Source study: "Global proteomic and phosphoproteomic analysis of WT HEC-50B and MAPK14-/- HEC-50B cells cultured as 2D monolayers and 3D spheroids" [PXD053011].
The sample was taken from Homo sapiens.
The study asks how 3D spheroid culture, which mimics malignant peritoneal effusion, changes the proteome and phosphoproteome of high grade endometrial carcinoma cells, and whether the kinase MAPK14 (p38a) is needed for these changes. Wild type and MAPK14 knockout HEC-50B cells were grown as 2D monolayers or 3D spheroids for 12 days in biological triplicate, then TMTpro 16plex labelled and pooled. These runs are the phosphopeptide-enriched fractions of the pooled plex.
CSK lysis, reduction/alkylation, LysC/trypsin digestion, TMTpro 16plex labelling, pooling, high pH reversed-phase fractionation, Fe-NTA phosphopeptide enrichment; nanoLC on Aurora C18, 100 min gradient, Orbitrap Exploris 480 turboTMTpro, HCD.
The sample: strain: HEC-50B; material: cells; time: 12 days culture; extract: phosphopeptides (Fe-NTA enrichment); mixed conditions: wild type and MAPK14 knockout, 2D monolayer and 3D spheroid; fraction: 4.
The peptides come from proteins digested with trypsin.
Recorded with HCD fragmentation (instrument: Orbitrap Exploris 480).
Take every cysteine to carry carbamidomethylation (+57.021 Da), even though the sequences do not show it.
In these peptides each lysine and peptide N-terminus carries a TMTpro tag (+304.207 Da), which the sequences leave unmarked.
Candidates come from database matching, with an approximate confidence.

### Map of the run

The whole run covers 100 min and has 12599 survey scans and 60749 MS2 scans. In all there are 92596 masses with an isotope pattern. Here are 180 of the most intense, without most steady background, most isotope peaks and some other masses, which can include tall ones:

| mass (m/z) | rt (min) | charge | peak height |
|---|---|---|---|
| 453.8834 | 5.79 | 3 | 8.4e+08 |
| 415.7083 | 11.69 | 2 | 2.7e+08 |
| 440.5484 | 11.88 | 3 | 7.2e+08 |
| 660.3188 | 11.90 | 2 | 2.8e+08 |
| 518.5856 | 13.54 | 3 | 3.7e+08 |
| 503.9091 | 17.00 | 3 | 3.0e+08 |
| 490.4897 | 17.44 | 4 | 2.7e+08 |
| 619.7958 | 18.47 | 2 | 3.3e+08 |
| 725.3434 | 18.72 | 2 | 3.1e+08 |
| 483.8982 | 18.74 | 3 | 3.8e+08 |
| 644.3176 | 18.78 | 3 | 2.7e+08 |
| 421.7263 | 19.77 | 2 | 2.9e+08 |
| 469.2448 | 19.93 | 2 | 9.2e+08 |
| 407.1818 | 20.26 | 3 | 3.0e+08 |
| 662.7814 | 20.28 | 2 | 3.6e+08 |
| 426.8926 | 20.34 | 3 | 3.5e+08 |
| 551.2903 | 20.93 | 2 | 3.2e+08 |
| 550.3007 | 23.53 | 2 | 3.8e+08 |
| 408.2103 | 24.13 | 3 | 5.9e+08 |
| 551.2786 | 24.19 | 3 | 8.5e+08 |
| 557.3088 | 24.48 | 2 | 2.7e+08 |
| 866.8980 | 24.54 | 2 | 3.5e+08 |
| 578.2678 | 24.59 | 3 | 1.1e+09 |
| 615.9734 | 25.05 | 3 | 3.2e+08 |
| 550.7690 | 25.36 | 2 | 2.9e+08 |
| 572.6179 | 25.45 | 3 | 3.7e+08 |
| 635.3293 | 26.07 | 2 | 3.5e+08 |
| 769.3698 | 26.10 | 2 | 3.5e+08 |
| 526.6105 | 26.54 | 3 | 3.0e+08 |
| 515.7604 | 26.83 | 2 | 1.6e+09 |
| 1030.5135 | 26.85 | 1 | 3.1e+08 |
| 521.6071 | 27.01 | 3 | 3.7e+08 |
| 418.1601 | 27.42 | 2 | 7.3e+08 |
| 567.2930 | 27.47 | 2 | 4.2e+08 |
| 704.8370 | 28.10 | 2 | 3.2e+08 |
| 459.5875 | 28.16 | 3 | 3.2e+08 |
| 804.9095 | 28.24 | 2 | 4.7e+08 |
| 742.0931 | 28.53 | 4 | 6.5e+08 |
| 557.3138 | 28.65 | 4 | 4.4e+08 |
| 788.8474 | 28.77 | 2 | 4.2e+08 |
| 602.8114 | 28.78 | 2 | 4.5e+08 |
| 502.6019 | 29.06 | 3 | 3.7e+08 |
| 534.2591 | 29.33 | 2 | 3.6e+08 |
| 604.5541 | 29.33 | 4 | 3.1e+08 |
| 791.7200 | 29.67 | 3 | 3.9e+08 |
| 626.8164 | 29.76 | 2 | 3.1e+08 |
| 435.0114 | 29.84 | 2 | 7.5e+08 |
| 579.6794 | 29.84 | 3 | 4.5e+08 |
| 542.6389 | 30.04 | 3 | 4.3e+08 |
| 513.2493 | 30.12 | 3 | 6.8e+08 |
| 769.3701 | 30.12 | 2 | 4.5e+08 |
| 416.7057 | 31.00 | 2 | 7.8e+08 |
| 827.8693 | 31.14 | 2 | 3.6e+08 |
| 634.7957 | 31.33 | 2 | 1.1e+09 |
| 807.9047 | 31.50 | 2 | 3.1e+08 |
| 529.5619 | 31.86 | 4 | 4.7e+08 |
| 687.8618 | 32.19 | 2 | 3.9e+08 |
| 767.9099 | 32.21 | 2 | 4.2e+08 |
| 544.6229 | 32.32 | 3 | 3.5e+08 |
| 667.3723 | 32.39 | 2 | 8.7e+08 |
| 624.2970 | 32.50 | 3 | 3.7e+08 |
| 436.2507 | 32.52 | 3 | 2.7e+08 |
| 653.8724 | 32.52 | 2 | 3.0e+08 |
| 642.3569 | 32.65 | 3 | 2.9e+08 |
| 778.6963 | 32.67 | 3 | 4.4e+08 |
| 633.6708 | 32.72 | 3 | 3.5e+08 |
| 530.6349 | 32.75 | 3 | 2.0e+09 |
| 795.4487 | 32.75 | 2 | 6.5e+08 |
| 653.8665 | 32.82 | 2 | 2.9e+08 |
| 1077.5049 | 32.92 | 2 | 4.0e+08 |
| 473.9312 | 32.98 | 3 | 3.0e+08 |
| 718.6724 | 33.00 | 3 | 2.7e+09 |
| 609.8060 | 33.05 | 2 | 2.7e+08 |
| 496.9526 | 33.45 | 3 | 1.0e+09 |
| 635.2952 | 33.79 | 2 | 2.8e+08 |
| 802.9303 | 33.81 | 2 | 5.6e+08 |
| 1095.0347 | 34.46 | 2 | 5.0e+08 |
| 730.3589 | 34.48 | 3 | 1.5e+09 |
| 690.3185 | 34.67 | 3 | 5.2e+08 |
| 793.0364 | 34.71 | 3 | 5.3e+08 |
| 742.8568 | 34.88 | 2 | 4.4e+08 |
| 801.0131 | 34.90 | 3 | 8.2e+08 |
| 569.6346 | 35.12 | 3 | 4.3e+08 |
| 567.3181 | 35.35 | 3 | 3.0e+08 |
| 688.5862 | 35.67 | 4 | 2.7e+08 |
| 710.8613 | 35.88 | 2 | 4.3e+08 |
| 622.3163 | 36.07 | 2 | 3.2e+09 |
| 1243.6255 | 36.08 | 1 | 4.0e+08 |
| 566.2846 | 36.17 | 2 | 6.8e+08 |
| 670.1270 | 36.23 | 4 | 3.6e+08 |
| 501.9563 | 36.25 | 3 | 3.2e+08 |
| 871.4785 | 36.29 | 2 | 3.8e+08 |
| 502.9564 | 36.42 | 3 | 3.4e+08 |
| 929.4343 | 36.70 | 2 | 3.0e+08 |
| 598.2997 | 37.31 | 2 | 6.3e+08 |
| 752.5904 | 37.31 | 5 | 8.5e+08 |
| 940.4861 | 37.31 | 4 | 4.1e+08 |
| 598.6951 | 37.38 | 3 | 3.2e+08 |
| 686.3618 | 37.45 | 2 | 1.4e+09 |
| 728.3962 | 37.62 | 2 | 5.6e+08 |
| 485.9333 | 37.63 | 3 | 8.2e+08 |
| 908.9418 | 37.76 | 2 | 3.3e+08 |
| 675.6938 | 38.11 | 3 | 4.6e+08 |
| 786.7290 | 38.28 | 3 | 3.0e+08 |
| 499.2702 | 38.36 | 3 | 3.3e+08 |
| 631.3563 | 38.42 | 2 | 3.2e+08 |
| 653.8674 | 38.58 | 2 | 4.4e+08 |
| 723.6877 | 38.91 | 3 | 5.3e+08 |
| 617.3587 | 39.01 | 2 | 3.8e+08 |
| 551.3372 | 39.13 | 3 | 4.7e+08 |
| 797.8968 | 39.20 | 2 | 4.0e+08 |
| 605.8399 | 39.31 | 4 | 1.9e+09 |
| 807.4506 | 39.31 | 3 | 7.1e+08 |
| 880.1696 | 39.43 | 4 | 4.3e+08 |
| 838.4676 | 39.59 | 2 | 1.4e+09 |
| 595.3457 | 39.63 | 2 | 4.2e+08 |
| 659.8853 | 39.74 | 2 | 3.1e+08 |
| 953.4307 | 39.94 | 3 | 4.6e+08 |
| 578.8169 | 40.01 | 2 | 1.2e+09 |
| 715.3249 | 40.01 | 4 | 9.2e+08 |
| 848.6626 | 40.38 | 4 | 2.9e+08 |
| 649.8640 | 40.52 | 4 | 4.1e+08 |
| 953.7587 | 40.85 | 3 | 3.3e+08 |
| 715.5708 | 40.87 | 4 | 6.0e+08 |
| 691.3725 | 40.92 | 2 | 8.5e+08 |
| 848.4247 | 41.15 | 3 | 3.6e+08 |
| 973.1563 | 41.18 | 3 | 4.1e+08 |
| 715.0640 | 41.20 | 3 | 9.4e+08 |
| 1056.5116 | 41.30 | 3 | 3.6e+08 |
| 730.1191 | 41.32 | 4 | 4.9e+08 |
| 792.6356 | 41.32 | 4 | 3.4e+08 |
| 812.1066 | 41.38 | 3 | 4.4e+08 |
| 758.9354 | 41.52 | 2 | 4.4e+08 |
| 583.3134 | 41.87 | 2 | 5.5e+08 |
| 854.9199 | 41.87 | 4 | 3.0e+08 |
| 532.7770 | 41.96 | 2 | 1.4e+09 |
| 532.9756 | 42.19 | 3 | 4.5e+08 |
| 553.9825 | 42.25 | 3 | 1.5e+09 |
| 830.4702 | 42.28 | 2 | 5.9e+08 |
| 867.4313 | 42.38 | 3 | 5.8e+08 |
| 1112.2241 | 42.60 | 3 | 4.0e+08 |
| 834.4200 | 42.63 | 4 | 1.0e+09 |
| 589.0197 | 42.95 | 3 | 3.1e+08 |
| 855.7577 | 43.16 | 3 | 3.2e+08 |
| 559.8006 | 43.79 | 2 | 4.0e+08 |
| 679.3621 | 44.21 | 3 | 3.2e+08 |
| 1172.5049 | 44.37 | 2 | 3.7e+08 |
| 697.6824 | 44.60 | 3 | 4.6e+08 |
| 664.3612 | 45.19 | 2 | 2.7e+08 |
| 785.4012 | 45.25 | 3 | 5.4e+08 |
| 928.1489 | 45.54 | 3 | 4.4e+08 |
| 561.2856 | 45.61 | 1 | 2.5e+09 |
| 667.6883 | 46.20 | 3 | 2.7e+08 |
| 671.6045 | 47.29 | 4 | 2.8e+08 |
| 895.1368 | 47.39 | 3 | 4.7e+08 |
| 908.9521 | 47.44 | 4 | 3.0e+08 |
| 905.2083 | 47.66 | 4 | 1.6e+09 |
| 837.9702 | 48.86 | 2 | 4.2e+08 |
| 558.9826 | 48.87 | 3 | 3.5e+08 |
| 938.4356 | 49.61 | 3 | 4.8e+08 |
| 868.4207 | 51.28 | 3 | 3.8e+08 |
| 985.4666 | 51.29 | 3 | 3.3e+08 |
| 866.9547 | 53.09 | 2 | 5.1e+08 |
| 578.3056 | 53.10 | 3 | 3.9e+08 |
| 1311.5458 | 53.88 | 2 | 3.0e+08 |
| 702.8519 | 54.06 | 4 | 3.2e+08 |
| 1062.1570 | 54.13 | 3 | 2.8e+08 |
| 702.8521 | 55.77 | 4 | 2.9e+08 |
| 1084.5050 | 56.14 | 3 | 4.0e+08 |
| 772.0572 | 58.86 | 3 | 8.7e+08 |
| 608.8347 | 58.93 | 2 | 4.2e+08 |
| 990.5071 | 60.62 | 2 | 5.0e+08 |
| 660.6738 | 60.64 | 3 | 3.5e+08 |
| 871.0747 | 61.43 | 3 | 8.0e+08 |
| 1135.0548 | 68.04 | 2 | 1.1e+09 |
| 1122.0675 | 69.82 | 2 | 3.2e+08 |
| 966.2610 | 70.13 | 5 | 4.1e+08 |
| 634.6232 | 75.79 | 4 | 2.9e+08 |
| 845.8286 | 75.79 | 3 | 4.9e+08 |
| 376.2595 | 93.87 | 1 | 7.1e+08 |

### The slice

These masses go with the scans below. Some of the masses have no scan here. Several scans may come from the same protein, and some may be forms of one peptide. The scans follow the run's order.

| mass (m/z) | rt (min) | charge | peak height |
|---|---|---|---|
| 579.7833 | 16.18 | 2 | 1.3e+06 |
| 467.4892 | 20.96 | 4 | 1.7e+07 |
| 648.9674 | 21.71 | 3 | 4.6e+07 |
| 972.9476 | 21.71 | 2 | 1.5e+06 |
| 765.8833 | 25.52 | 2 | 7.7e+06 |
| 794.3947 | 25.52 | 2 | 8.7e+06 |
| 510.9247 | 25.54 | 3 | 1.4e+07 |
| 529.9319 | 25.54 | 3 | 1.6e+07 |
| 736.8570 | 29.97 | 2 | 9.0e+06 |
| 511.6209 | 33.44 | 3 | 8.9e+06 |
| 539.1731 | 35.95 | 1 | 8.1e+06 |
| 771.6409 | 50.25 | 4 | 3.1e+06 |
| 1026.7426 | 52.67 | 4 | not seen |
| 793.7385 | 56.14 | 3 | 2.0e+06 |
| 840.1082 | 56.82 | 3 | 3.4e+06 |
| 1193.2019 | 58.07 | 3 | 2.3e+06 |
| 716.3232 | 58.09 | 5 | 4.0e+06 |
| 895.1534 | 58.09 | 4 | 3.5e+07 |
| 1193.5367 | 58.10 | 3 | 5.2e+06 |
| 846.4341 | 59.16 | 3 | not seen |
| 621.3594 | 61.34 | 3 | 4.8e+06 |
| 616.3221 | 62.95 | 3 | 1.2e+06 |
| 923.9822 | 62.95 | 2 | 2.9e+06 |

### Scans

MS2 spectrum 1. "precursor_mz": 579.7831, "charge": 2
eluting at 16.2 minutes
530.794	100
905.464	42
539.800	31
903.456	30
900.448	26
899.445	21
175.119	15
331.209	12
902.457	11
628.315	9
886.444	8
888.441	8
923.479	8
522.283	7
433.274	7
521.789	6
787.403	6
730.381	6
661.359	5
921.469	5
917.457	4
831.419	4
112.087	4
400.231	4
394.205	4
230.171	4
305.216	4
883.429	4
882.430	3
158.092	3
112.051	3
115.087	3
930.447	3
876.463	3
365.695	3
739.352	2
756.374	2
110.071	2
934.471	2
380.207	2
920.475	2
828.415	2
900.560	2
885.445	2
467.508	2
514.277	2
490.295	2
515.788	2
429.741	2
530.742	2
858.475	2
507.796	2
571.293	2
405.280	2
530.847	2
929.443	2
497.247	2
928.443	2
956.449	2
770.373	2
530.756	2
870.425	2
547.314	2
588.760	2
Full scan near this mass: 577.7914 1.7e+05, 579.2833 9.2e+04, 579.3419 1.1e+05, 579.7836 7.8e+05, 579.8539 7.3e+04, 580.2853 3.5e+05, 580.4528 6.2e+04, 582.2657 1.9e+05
Peaks accounted for:
175.12,y1
331.21,y3
433.27,b1
490.30,b2
547.31,b3
661.36,b4
158.09,y1-NH3
400.23,y4-H3PO4
514.28,y5-H3PO4
571.29,y6-H3PO4
628.32,y7-H3PO4
730.38,b5-H3PO4
787.40,b6-H3PO4
405.28,a1
530.79,prec-H3PO4(2+)
112.09,immonium R-NH3
305.22,tag ion
Call: QGGNS[Phospho]GVR (0.99)

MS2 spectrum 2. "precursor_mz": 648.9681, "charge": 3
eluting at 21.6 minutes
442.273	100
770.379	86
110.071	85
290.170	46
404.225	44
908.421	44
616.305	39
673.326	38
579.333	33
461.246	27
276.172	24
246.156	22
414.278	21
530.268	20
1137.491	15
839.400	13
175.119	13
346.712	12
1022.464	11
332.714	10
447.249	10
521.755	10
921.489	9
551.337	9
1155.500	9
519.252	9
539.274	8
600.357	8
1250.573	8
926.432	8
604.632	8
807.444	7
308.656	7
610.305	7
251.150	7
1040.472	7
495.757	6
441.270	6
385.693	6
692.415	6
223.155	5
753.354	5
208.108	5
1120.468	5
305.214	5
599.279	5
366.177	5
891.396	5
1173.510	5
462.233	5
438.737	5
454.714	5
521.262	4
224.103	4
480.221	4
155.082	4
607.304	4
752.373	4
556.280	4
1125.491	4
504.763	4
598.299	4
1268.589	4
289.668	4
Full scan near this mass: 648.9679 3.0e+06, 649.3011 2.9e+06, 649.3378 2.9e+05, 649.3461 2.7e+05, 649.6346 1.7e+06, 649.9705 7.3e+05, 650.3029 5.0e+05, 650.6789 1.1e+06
Peaks accounted for:
175.12,y1
246.16,y2
462.23,y4
519.25,y5
616.31,y6
308.66,y6(2+)
673.33,y7
770.38,y8
385.69,y8(2+)
442.27,b1
579.33,b2
290.17,b2(2+)
692.42,b3
346.71,b3(2+)
807.44,b4
404.23,b4(2+)
921.49,b5
461.25,b5(2+)
504.76,b6(2+)
598.30,y6-H2O
599.28,y6-NH3
752.37,y8-H2O
753.35,y8-NH3
839.40,y9-H3PO4
926.43,y10-H3PO4
1040.47,y11-H3PO4
1155.50,y12-H3PO4
1268.59,y13-H3PO4
495.76,b6-H2O(2+)
539.27,b7-H3PO4(2+)
414.28,a1
551.34,a2
155.08,PG internal
223.16,HL-CO internal
251.15,HL internal
366.18,HLD internal
480.22,HLDN internal
110.07,immonium H
305.21,tag ion
Call: HHLDNSS[Phospho]PGPGSEAR (0.98)

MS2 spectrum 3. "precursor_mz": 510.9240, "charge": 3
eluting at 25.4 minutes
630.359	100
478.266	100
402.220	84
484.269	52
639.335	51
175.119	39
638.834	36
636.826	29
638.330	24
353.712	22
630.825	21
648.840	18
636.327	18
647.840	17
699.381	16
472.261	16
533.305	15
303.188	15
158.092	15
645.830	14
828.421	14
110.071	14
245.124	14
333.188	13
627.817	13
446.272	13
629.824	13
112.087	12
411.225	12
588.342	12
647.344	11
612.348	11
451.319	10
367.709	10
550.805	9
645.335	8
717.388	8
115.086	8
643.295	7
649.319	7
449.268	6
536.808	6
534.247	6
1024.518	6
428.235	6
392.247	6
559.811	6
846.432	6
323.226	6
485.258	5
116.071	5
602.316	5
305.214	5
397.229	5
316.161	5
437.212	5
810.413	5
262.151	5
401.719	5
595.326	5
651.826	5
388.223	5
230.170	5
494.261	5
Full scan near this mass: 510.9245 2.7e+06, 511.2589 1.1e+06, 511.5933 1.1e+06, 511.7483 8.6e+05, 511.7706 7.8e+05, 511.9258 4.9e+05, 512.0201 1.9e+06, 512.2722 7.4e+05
Peaks accounted for:
175.12,y1
262.15,y2
333.19,y3
446.27,y4
533.31,y5
630.36,y6
392.25,b1
449.27,b2
303.19,b3(2+)
367.71,b4(2+)
158.09,y1-NH3
245.12,y2-NH3
316.16,y3-NH3
612.35,y6-H2O
699.38,y7-H3PO4
828.42,y8-H3PO4
588.34,b3-NH3
717.39,b4-NH3
402.22,b5-H3PO4(2+)
494.26,b7-H3PO4(2+)
534.25,b7-H2O(2+)
550.81,b8-H3PO4(2+)
478.27,prec-H3PO4(3+)
112.09,immonium R-NH3
305.21,tag ion
Call: SGRES[Phospho]PSLASR (0.99)

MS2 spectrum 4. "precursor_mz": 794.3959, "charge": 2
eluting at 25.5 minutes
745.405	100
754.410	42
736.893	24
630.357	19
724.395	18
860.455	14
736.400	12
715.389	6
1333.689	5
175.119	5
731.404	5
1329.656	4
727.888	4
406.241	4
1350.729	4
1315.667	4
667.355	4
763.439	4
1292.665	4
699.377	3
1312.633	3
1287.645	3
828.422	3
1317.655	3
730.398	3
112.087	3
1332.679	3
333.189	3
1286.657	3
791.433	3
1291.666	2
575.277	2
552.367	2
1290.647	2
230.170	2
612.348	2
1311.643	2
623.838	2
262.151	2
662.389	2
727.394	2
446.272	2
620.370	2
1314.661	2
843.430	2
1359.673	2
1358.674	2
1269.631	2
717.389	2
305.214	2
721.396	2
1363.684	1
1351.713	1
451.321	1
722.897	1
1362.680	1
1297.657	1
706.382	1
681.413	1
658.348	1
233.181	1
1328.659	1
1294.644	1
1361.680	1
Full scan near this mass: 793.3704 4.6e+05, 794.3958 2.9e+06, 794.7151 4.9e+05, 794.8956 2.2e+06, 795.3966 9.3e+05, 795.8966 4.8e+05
Relative to scan 3, this peptide measures about 57.03 Da heavier. The two peak together, so the shorter may have broken off the longer in the ion source. Shared peaks include scan 3's y1, y2, y3, y4 and y6.
Peaks accounted for:
175.12,y1
262.15,y2
333.19,y3
446.27,y4
630.36,y6
662.39,b4
791.43,b5
612.35,y6-H2O
699.38,y7-H3PO4
828.42,y8-H3PO4
860.46,b6-H3PO4
658.35,b11-H3PO4(2+)
763.44,a5
745.41,prec-H3PO4(2+)
112.09,immonium R-NH3
305.21,tag ion
Call: GSGRES[Phospho]PSLASR (0.99)

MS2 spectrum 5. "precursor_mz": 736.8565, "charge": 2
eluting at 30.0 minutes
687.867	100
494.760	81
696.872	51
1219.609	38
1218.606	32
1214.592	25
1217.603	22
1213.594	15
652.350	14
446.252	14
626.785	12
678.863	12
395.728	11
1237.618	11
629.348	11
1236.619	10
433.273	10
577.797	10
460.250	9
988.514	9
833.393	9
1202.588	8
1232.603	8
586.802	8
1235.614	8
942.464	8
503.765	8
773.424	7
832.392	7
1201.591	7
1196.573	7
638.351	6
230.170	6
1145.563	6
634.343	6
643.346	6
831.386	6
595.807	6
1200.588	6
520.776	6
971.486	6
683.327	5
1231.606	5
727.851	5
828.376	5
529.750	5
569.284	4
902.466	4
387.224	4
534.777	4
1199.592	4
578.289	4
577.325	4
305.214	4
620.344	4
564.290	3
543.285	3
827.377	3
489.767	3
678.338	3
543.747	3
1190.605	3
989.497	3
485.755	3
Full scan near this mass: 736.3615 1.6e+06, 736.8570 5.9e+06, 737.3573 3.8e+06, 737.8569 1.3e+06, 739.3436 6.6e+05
Peaks accounted for:
387.22,y4
433.27,b1
577.33,b3
634.34,b4
395.73,b5(2+)
460.25,b6(2+)
543.75,b7(2+)
942.46,y10-H3PO4
773.42,b5-NH3
902.47,b6-NH3
988.51,b7-H3PO4
494.76,b7-H3PO4(2+)
543.29,b8-H3PO4(2+)
586.80,b9-H3PO4(2+)
626.79,b9-H2O(2+)
643.35,b10-H3PO4(2+)
683.33,b10-H2O(2+)
687.87,prec-H3PO4(2+)
727.85,prec-H2O(2+)
305.21,tag ion
Call: QGSGRES[Phospho]PSLA (0.99)

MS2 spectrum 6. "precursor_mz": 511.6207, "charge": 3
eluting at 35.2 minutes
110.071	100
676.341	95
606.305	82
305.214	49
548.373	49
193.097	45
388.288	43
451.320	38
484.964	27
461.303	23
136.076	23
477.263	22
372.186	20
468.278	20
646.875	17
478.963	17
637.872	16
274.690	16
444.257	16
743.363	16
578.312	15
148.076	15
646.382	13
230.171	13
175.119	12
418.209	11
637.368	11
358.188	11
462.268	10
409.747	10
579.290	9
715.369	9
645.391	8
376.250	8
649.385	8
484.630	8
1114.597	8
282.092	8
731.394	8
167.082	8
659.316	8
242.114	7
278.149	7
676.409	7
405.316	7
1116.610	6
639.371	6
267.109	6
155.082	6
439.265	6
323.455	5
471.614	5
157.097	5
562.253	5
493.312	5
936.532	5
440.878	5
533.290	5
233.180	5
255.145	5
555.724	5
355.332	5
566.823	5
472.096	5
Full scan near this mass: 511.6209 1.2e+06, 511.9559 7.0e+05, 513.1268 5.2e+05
Peaks accounted for:
451.32,y1
548.37,y2
274.69,y2(2+)
715.37,y3
358.19,y3(2+)
533.29,y6(2+)
468.28,b1
409.75,b4(2+)
444.26,b5-H3PO4(2+)
478.96,prec-H3PO4(3+)
136.08,immonium Y
305.21,tag ion
Call: YPPRS[Phospho]PK (0.95)

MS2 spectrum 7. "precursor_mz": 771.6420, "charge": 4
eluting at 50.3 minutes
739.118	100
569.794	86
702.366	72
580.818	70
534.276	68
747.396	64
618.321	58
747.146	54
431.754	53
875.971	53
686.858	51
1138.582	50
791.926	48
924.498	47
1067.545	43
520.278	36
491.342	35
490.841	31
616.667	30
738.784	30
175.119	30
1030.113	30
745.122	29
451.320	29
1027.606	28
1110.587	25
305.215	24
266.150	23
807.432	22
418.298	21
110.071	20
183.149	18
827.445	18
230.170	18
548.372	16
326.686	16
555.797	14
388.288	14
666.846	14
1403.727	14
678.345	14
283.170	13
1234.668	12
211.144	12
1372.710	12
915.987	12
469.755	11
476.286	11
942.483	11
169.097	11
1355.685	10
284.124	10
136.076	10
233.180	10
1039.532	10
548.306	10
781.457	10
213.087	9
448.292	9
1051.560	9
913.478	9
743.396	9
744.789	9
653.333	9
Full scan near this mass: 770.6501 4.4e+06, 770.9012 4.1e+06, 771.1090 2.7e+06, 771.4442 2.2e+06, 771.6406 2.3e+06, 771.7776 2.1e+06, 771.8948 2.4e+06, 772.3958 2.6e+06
Peaks accounted for:
175.12,y1
283.17,y4(2+)
326.69,y5(2+)
431.75,y7(2+)
469.76,b5(2+)
1067.55,b6
534.28,b6(2+)
1138.58,b7
569.79,b7(2+)
618.32,b8(2+)
666.85,b9(2+)
1403.73,b10
702.37,b10(2+)
807.43,b12(2+)
913.48,b14(2+)
548.31,y4-NH3
580.82,y11-H3PO4(2+)
1372.71,y13-H3PO4
686.86,y13-H3PO4(2+)
743.40,y14-H3PO4(2+)
791.93,y15-H3PO4(2+)
827.45,y16-H3PO4(2+)
875.97,y17-H3PO4(2+)
924.50,y18-H3PO4(2+)
1110.59,a7
747.15,prec-H3PO4(4+)
169.10,AP internal
183.15,PL-CO internal
211.14,PL internal
213.09,PD internal
266.15,APP internal
284.12,PDA internal
476.29,PPAPL internal
110.07,immonium H
305.22,tag ion
747.40,prec-H3PO4(4+) isotope
Call: RDFTNEAPPAPLPDASAS[Phospho]PLSPHRR (0.85); RDFTNEAPPAPLPDAS[Phospho]ASPLSPHRR (0.10)

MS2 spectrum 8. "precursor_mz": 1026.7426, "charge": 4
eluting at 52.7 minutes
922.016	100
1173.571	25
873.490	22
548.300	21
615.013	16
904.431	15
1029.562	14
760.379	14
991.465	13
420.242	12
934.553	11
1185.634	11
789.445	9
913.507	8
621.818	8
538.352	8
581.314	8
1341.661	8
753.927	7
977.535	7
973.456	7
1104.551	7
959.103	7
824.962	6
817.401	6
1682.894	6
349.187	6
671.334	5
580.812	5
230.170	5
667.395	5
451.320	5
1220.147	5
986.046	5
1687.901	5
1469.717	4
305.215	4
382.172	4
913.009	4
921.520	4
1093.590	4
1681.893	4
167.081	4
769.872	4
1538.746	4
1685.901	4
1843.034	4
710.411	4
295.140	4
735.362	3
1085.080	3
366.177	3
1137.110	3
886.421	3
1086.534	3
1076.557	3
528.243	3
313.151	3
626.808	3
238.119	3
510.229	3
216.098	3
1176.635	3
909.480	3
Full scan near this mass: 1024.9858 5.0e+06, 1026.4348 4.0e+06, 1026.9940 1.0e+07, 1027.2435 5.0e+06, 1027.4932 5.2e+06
Peaks accounted for:
451.32,y1
538.35,y2
667.40,y3
934.55,y6
710.41,y10(2+)
753.93,y11(2+)
789.45,y12(2+)
824.96,y13(2+)
873.49,y14(2+)
1843.03,y15
922.02,y15(2+)
615.01,y15(3+)
986.05,y16(2+)
1029.56,y17(2+)
1093.59,y18(2+)
1137.11,y19(2+)
1185.63,y20(2+)
420.24,b1
548.30,b2
760.38,b4
817.40,b5
904.43,b6
991.47,b7
1104.55,b8
913.01,y15-H2O(2+)
913.51,y15-NH3(2+)
977.54,y16-NH3(2+)
1085.08,y18-NH3(2+)
1176.64,y20-H2O(2+)
1220.15,y21-H3PO4(2+)
886.42,b6-H2O
973.46,b7-H2O
1086.53,b8-H2O
1173.57,b9-H3PO4
1341.66,b11-H3PO4
1469.72,b12-H3PO4
1076.56,a8
216.10,SQ internal
295.14,PSQ-H2O internal
313.15,PSQ internal
528.24,PSQSQ internal
305.22,tag ion
Call: DQPDGSSLS[Phospho]PAQS[Phospho]PSQSQPPAASSLREPGLESK (0.95)

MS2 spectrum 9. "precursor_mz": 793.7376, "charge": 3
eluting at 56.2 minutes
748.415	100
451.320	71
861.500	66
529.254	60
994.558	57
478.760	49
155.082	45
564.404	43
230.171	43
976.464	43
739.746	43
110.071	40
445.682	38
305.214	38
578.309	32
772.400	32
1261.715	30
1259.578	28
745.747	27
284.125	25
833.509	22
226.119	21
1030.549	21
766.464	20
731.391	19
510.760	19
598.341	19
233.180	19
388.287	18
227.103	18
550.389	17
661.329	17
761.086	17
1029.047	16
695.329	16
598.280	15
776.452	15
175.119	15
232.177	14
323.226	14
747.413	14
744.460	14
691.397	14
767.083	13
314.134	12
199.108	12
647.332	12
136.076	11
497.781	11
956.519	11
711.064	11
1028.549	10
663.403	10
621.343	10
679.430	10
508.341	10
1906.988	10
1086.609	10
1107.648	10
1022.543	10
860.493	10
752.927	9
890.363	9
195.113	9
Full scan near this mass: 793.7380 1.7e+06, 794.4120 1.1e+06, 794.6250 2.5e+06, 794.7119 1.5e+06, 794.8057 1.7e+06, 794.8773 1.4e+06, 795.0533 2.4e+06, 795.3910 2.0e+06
Peaks accounted for:
451.32,y1
564.40,y2
679.43,y3
766.46,y4
994.56,y6
497.78,y6(2+)
1107.65,y7
1261.72,y9
731.39,b4-CH4SO
510.76,b6-H3PO4(2+)
772.40,prec-CH4SO(3+)
305.21,tag ion
Call: M[Oxidation]EVDRS[Phospho]PGLPMSDLK (0.99)

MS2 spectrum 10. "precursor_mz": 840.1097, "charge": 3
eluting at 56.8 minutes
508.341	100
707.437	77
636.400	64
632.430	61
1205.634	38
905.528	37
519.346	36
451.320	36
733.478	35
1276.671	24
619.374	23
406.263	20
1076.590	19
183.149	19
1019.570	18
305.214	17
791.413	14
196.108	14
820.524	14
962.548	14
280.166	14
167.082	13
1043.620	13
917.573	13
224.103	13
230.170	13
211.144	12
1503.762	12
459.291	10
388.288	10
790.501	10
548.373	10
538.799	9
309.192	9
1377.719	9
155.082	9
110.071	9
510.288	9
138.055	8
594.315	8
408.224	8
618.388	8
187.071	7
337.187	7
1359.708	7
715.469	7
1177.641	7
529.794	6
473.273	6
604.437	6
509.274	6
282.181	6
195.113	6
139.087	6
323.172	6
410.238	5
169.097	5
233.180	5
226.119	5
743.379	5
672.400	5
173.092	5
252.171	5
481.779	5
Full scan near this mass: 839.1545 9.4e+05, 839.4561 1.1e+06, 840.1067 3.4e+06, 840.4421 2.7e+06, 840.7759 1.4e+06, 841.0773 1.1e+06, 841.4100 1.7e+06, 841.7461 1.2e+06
Peaks accounted for:
451.32,y1
508.34,y2
636.40,y3
707.44,y4
820.52,y5
917.57,y6
459.29,y6(2+)
406.26,b1
519.35,b2
632.43,b3
733.48,b4
790.50,b5
905.53,b6
962.55,b7
1019.57,b8
1076.59,b9
1205.63,b10
1276.67,b11
1377.72,b12
618.39,y3-H2O
619.37,y3-NH3
1043.62,y8-H3PO4
715.47,b4-H2O
1359.71,b12-H2O
1503.76,b14-H3PO4
604.44,a3
1177.64,a10
155.08,AT-H2O internal
173.09,AT internal
183.15,PL-CO internal
187.07,GE internal
211.14,PL internal
282.18,PLA internal
410.24,PLAQ internal
305.21,tag ion
Call: TLLTGDGGGEATGS[Phospho]PLAQGK (0.99)

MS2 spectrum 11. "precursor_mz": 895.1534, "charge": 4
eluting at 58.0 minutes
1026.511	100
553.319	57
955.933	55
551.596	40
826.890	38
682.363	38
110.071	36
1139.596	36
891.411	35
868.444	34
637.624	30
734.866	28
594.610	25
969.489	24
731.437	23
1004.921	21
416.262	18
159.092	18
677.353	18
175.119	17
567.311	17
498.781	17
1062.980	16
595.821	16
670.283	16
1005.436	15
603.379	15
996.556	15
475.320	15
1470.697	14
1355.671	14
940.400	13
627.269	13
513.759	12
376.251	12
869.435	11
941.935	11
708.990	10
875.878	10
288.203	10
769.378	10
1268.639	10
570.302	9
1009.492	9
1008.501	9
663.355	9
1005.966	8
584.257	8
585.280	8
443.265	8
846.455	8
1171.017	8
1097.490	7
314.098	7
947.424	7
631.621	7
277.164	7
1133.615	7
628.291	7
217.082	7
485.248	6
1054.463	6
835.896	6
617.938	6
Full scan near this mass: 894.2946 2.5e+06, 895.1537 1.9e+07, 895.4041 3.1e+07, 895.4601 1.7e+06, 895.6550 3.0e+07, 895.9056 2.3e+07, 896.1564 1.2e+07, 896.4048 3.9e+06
Peaks accounted for:
175.12,y1
288.20,y2
416.26,y3
553.32,y4
277.16,y4(2+)
682.36,y5
868.44,y6
969.49,y7
485.25,y7(2+)
1026.51,y8
513.76,y8(2+)
1139.60,y9
570.30,y9(2+)
1268.64,y10
1355.67,y11
1470.70,y12
376.25,b1
475.32,b2
603.38,b3
731.44,b4
996.56,b6
498.78,b6(2+)
1133.62,b7
567.31,b7(2+)
595.82,b8(2+)
677.35,b9(2+)
734.87,b10(2+)
875.88,b12(2+)
584.26,b12(3+)
940.40,b13(2+)
627.27,b13(3+)
1004.92,b14(2+)
670.28,b14(3+)
1054.46,b15(2+)
1008.50,y8-H2O
1009.49,y8-NH3
769.38,b11-H3PO4(2+)
826.89,b12-H3PO4(2+)
891.41,b13-H3PO4(2+)
955.93,b14-H3PO4(2+)
1062.98,b16-H3PO4(2+)
1171.02,b18-H3PO4(2+)
217.08,SE internal
110.07,immonium H
159.09,immonium W
Call: AVQQHQHGYDS[Phospho]DEEVDSELGTWEHQLR (0.99)

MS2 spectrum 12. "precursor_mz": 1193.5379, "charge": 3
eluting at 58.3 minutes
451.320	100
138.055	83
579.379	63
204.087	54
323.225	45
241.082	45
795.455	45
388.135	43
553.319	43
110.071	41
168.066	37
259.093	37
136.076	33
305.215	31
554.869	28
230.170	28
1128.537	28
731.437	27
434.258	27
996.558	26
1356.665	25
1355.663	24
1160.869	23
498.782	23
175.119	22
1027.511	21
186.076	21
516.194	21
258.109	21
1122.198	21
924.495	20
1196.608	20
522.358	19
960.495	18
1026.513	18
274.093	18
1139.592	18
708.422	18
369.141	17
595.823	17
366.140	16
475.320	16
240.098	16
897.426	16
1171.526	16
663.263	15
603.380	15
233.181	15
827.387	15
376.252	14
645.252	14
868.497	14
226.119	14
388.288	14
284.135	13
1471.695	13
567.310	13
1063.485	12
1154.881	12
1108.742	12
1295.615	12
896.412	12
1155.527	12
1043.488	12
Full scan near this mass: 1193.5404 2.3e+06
Peaks accounted for:
175.12,y1
553.32,y4
1026.51,y8
1139.59,y9
1355.66,y11
376.25,b1
475.32,b2
603.38,b3
731.44,b4
868.50,b5
996.56,b6
498.78,b6(2+)
567.31,b7(2+)
595.82,b8(2+)
110.07,immonium H
136.08,immonium Y
305.22,tag ion
1027.51,y8 isotope
1356.67,y11 isotope
Call: AVQQHQHGYDS[Phospho]DEEVDSELGTWEHQLR picked at isotope +1 (0.55); AVQQHQHGY[Phospho]DSDEEVDSELGTWEHQLR picked at isotope +1 (0.40)

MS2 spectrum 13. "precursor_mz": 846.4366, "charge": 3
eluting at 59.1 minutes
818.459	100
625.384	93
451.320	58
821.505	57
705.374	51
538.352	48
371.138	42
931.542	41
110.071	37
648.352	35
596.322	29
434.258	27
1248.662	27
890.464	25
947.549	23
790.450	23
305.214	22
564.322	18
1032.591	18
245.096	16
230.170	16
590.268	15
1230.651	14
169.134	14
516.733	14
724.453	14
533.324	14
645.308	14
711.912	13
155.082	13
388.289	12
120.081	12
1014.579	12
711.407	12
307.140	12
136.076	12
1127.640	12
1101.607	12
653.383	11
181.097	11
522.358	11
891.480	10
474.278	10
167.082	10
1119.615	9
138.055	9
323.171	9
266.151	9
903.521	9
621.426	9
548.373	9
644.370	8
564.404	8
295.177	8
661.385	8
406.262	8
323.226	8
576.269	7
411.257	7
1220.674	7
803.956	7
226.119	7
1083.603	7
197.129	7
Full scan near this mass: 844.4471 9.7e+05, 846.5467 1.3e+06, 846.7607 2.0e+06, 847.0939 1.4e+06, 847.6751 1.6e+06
Peaks accounted for:
451.32,y1
538.35,y2
625.38,y3
724.45,y4
821.51,y5
411.26,y5(2+)
645.31,y9(2+)
434.26,b1
533.32,b2
648.35,b3
705.37,b4
818.46,b5
931.54,b6
1032.59,b7
1119.62,b8
1248.66,b9
947.55,y7-H3PO4
474.28,y7-H3PO4(2+)
596.32,y9-H3PO4(2+)
1014.58,b7-H2O
1101.61,b8-H2O
1230.65,b9-H2O
406.26,a1
1220.67,a9
169.13,PV-CO internal
197.13,PV internal
245.10,PM[Oxidation] internal
305.21,tag ion
Call: EVDGLLTSEPM[Oxidation]GS[Phospho]PVSSK (0.90)

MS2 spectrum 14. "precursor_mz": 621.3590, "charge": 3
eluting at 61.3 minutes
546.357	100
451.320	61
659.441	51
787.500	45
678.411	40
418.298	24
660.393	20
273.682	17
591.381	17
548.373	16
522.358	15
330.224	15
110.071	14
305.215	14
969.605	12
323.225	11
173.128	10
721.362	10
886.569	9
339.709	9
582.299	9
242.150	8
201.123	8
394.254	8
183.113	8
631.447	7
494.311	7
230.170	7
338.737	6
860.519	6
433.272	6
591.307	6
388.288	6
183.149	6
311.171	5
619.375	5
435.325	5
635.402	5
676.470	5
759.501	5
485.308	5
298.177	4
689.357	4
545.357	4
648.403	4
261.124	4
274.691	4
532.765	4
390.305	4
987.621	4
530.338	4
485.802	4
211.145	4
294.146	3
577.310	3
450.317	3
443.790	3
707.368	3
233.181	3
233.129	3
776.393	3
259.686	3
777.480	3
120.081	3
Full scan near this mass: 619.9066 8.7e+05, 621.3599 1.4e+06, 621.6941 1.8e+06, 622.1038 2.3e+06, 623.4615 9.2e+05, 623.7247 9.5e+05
Peaks accounted for:
451.32,y1
522.36,y2
689.36,y3
776.39,y4
418.30,b1
546.36,b2
659.44,b3
787.50,b4
886.57,b5
987.62,b6
591.38,y3-H3PO4
678.41,y4-H3PO4
339.71,y4-H3PO4(2+)
777.48,y5-H3PO4
969.61,b6-H2O
390.31,a1
631.45,a3
759.50,a4
173.13,VT-CO internal
183.11,VT-H2O internal
201.12,VT internal
242.15,QL internal
305.22,tag ion
Call: LQLQVTVSS[Phospho]AK (0.98)

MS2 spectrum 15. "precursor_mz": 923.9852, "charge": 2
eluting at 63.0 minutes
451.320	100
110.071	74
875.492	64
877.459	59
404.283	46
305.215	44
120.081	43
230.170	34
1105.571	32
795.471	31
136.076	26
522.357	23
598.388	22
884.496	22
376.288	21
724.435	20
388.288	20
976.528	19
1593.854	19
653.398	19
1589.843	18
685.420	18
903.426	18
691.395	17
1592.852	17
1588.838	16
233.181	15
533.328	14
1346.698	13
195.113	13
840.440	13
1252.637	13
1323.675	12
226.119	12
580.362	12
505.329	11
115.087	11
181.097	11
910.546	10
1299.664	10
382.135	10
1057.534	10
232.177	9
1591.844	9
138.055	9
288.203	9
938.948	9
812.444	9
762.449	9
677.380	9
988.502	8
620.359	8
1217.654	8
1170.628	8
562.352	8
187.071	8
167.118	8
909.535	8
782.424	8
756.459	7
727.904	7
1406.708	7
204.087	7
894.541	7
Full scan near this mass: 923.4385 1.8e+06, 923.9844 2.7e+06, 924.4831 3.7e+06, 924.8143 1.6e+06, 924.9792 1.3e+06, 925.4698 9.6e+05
Peaks accounted for:
451.32,y1
580.36,y2
404.28,b1
533.33,b2
620.36,b3
677.38,b4
840.44,b5
562.35,y2-H2O
909.54,y5-H3PO4
376.29,a1
505.33,a2
812.44,a5
120.08,immonium F
136.08,immonium Y
305.22,tag ion
Call: VESGYFS[Phospho]LEK (0.90)

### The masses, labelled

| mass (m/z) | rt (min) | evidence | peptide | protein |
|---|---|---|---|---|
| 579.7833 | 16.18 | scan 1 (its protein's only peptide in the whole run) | QGGNS[Phospho]GVR | EIF2AK1 (rests on one peptide) |
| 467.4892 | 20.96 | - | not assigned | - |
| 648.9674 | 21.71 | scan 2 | HHLDNSS[Phospho]PGPGSEAR | ATXN2L |
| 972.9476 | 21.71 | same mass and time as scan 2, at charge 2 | HHLDNSS[Phospho]PGPGSEAR | ATXN2L |
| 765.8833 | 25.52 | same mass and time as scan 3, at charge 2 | SGRES[Phospho]PSLASR | ATXN2L |
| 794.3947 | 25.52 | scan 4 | GSGRES[Phospho]PSLASR | ATXN2L |
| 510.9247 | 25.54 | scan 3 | SGRES[Phospho]PSLASR | ATXN2L |
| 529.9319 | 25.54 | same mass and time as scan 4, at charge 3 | GSGRES[Phospho]PSLASR | ATXN2L |
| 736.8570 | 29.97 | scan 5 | QGSGRES[Phospho]PSLA | ATXN2L |
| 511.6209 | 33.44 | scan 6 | YPPRS[Phospho]PK | ATXN2L |
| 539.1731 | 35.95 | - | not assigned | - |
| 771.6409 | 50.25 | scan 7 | RDFTNEAPPAPLPDASAS[Phospho]PLSPHRR (site uncertain) | MPRIP |
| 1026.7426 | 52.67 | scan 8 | DQPDGSSLS[Phospho]PAQS[Phospho]PSQSQPPAASSLREPGLESK | MPRIP |
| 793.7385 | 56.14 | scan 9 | M[Oxidation]EVDRS[Phospho]PGLPMSDLK | MPRIP |
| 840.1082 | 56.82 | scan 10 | TLLTGDGGGEATGS[Phospho]PLAQGK | MPRIP |
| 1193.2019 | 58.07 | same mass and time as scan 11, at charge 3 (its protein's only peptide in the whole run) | AVQQHQHGYDS[Phospho]DEEVDSELGTWEHQLR | SUGP1 (rests on one peptide) |
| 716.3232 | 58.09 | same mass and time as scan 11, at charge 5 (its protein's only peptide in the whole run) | AVQQHQHGYDS[Phospho]DEEVDSELGTWEHQLR | SUGP1 (rests on one peptide) |
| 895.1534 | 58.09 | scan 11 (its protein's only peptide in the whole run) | AVQQHQHGYDS[Phospho]DEEVDSELGTWEHQLR | SUGP1 (rests on one peptide) |
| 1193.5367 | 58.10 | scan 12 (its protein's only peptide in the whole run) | AVQQHQHGYDS[Phospho]DEEVDSELGTWEHQLR picked at isotope +1 (site uncertain) | SUGP1 (rests on one peptide) |
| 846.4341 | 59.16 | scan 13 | EVDGLLTSEPM[Oxidation]GS[Phospho]PVSSK | ATXN2L |
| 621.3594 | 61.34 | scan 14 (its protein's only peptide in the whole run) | LQLQVTVSS[Phospho]AK | WWP1 (rests on one peptide) |
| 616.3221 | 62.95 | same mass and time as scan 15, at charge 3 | VESGYFS[Phospho]LEK | MPRIP |
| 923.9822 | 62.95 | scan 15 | VESGYFS[Phospho]LEK | MPRIP |

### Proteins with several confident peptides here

- Scans 2, 3, 4, 5, 6 and 13: 6 peptides of Ataxin-2-like protein (ATXN2L, Q8WWM7). These scans cover residues 333-345, 385-399, 445-451 and 582-599 of its 1075 residues.
- Scans 7, 8, 9, 10 and 15: 5 peptides of Myosin phosphatase Rho-interacting protein (MPRIP, Q6WCQ1). These scans cover residues 212-244, 263-272, 345-369, 614-628 and 878-897 of its 1025 residues.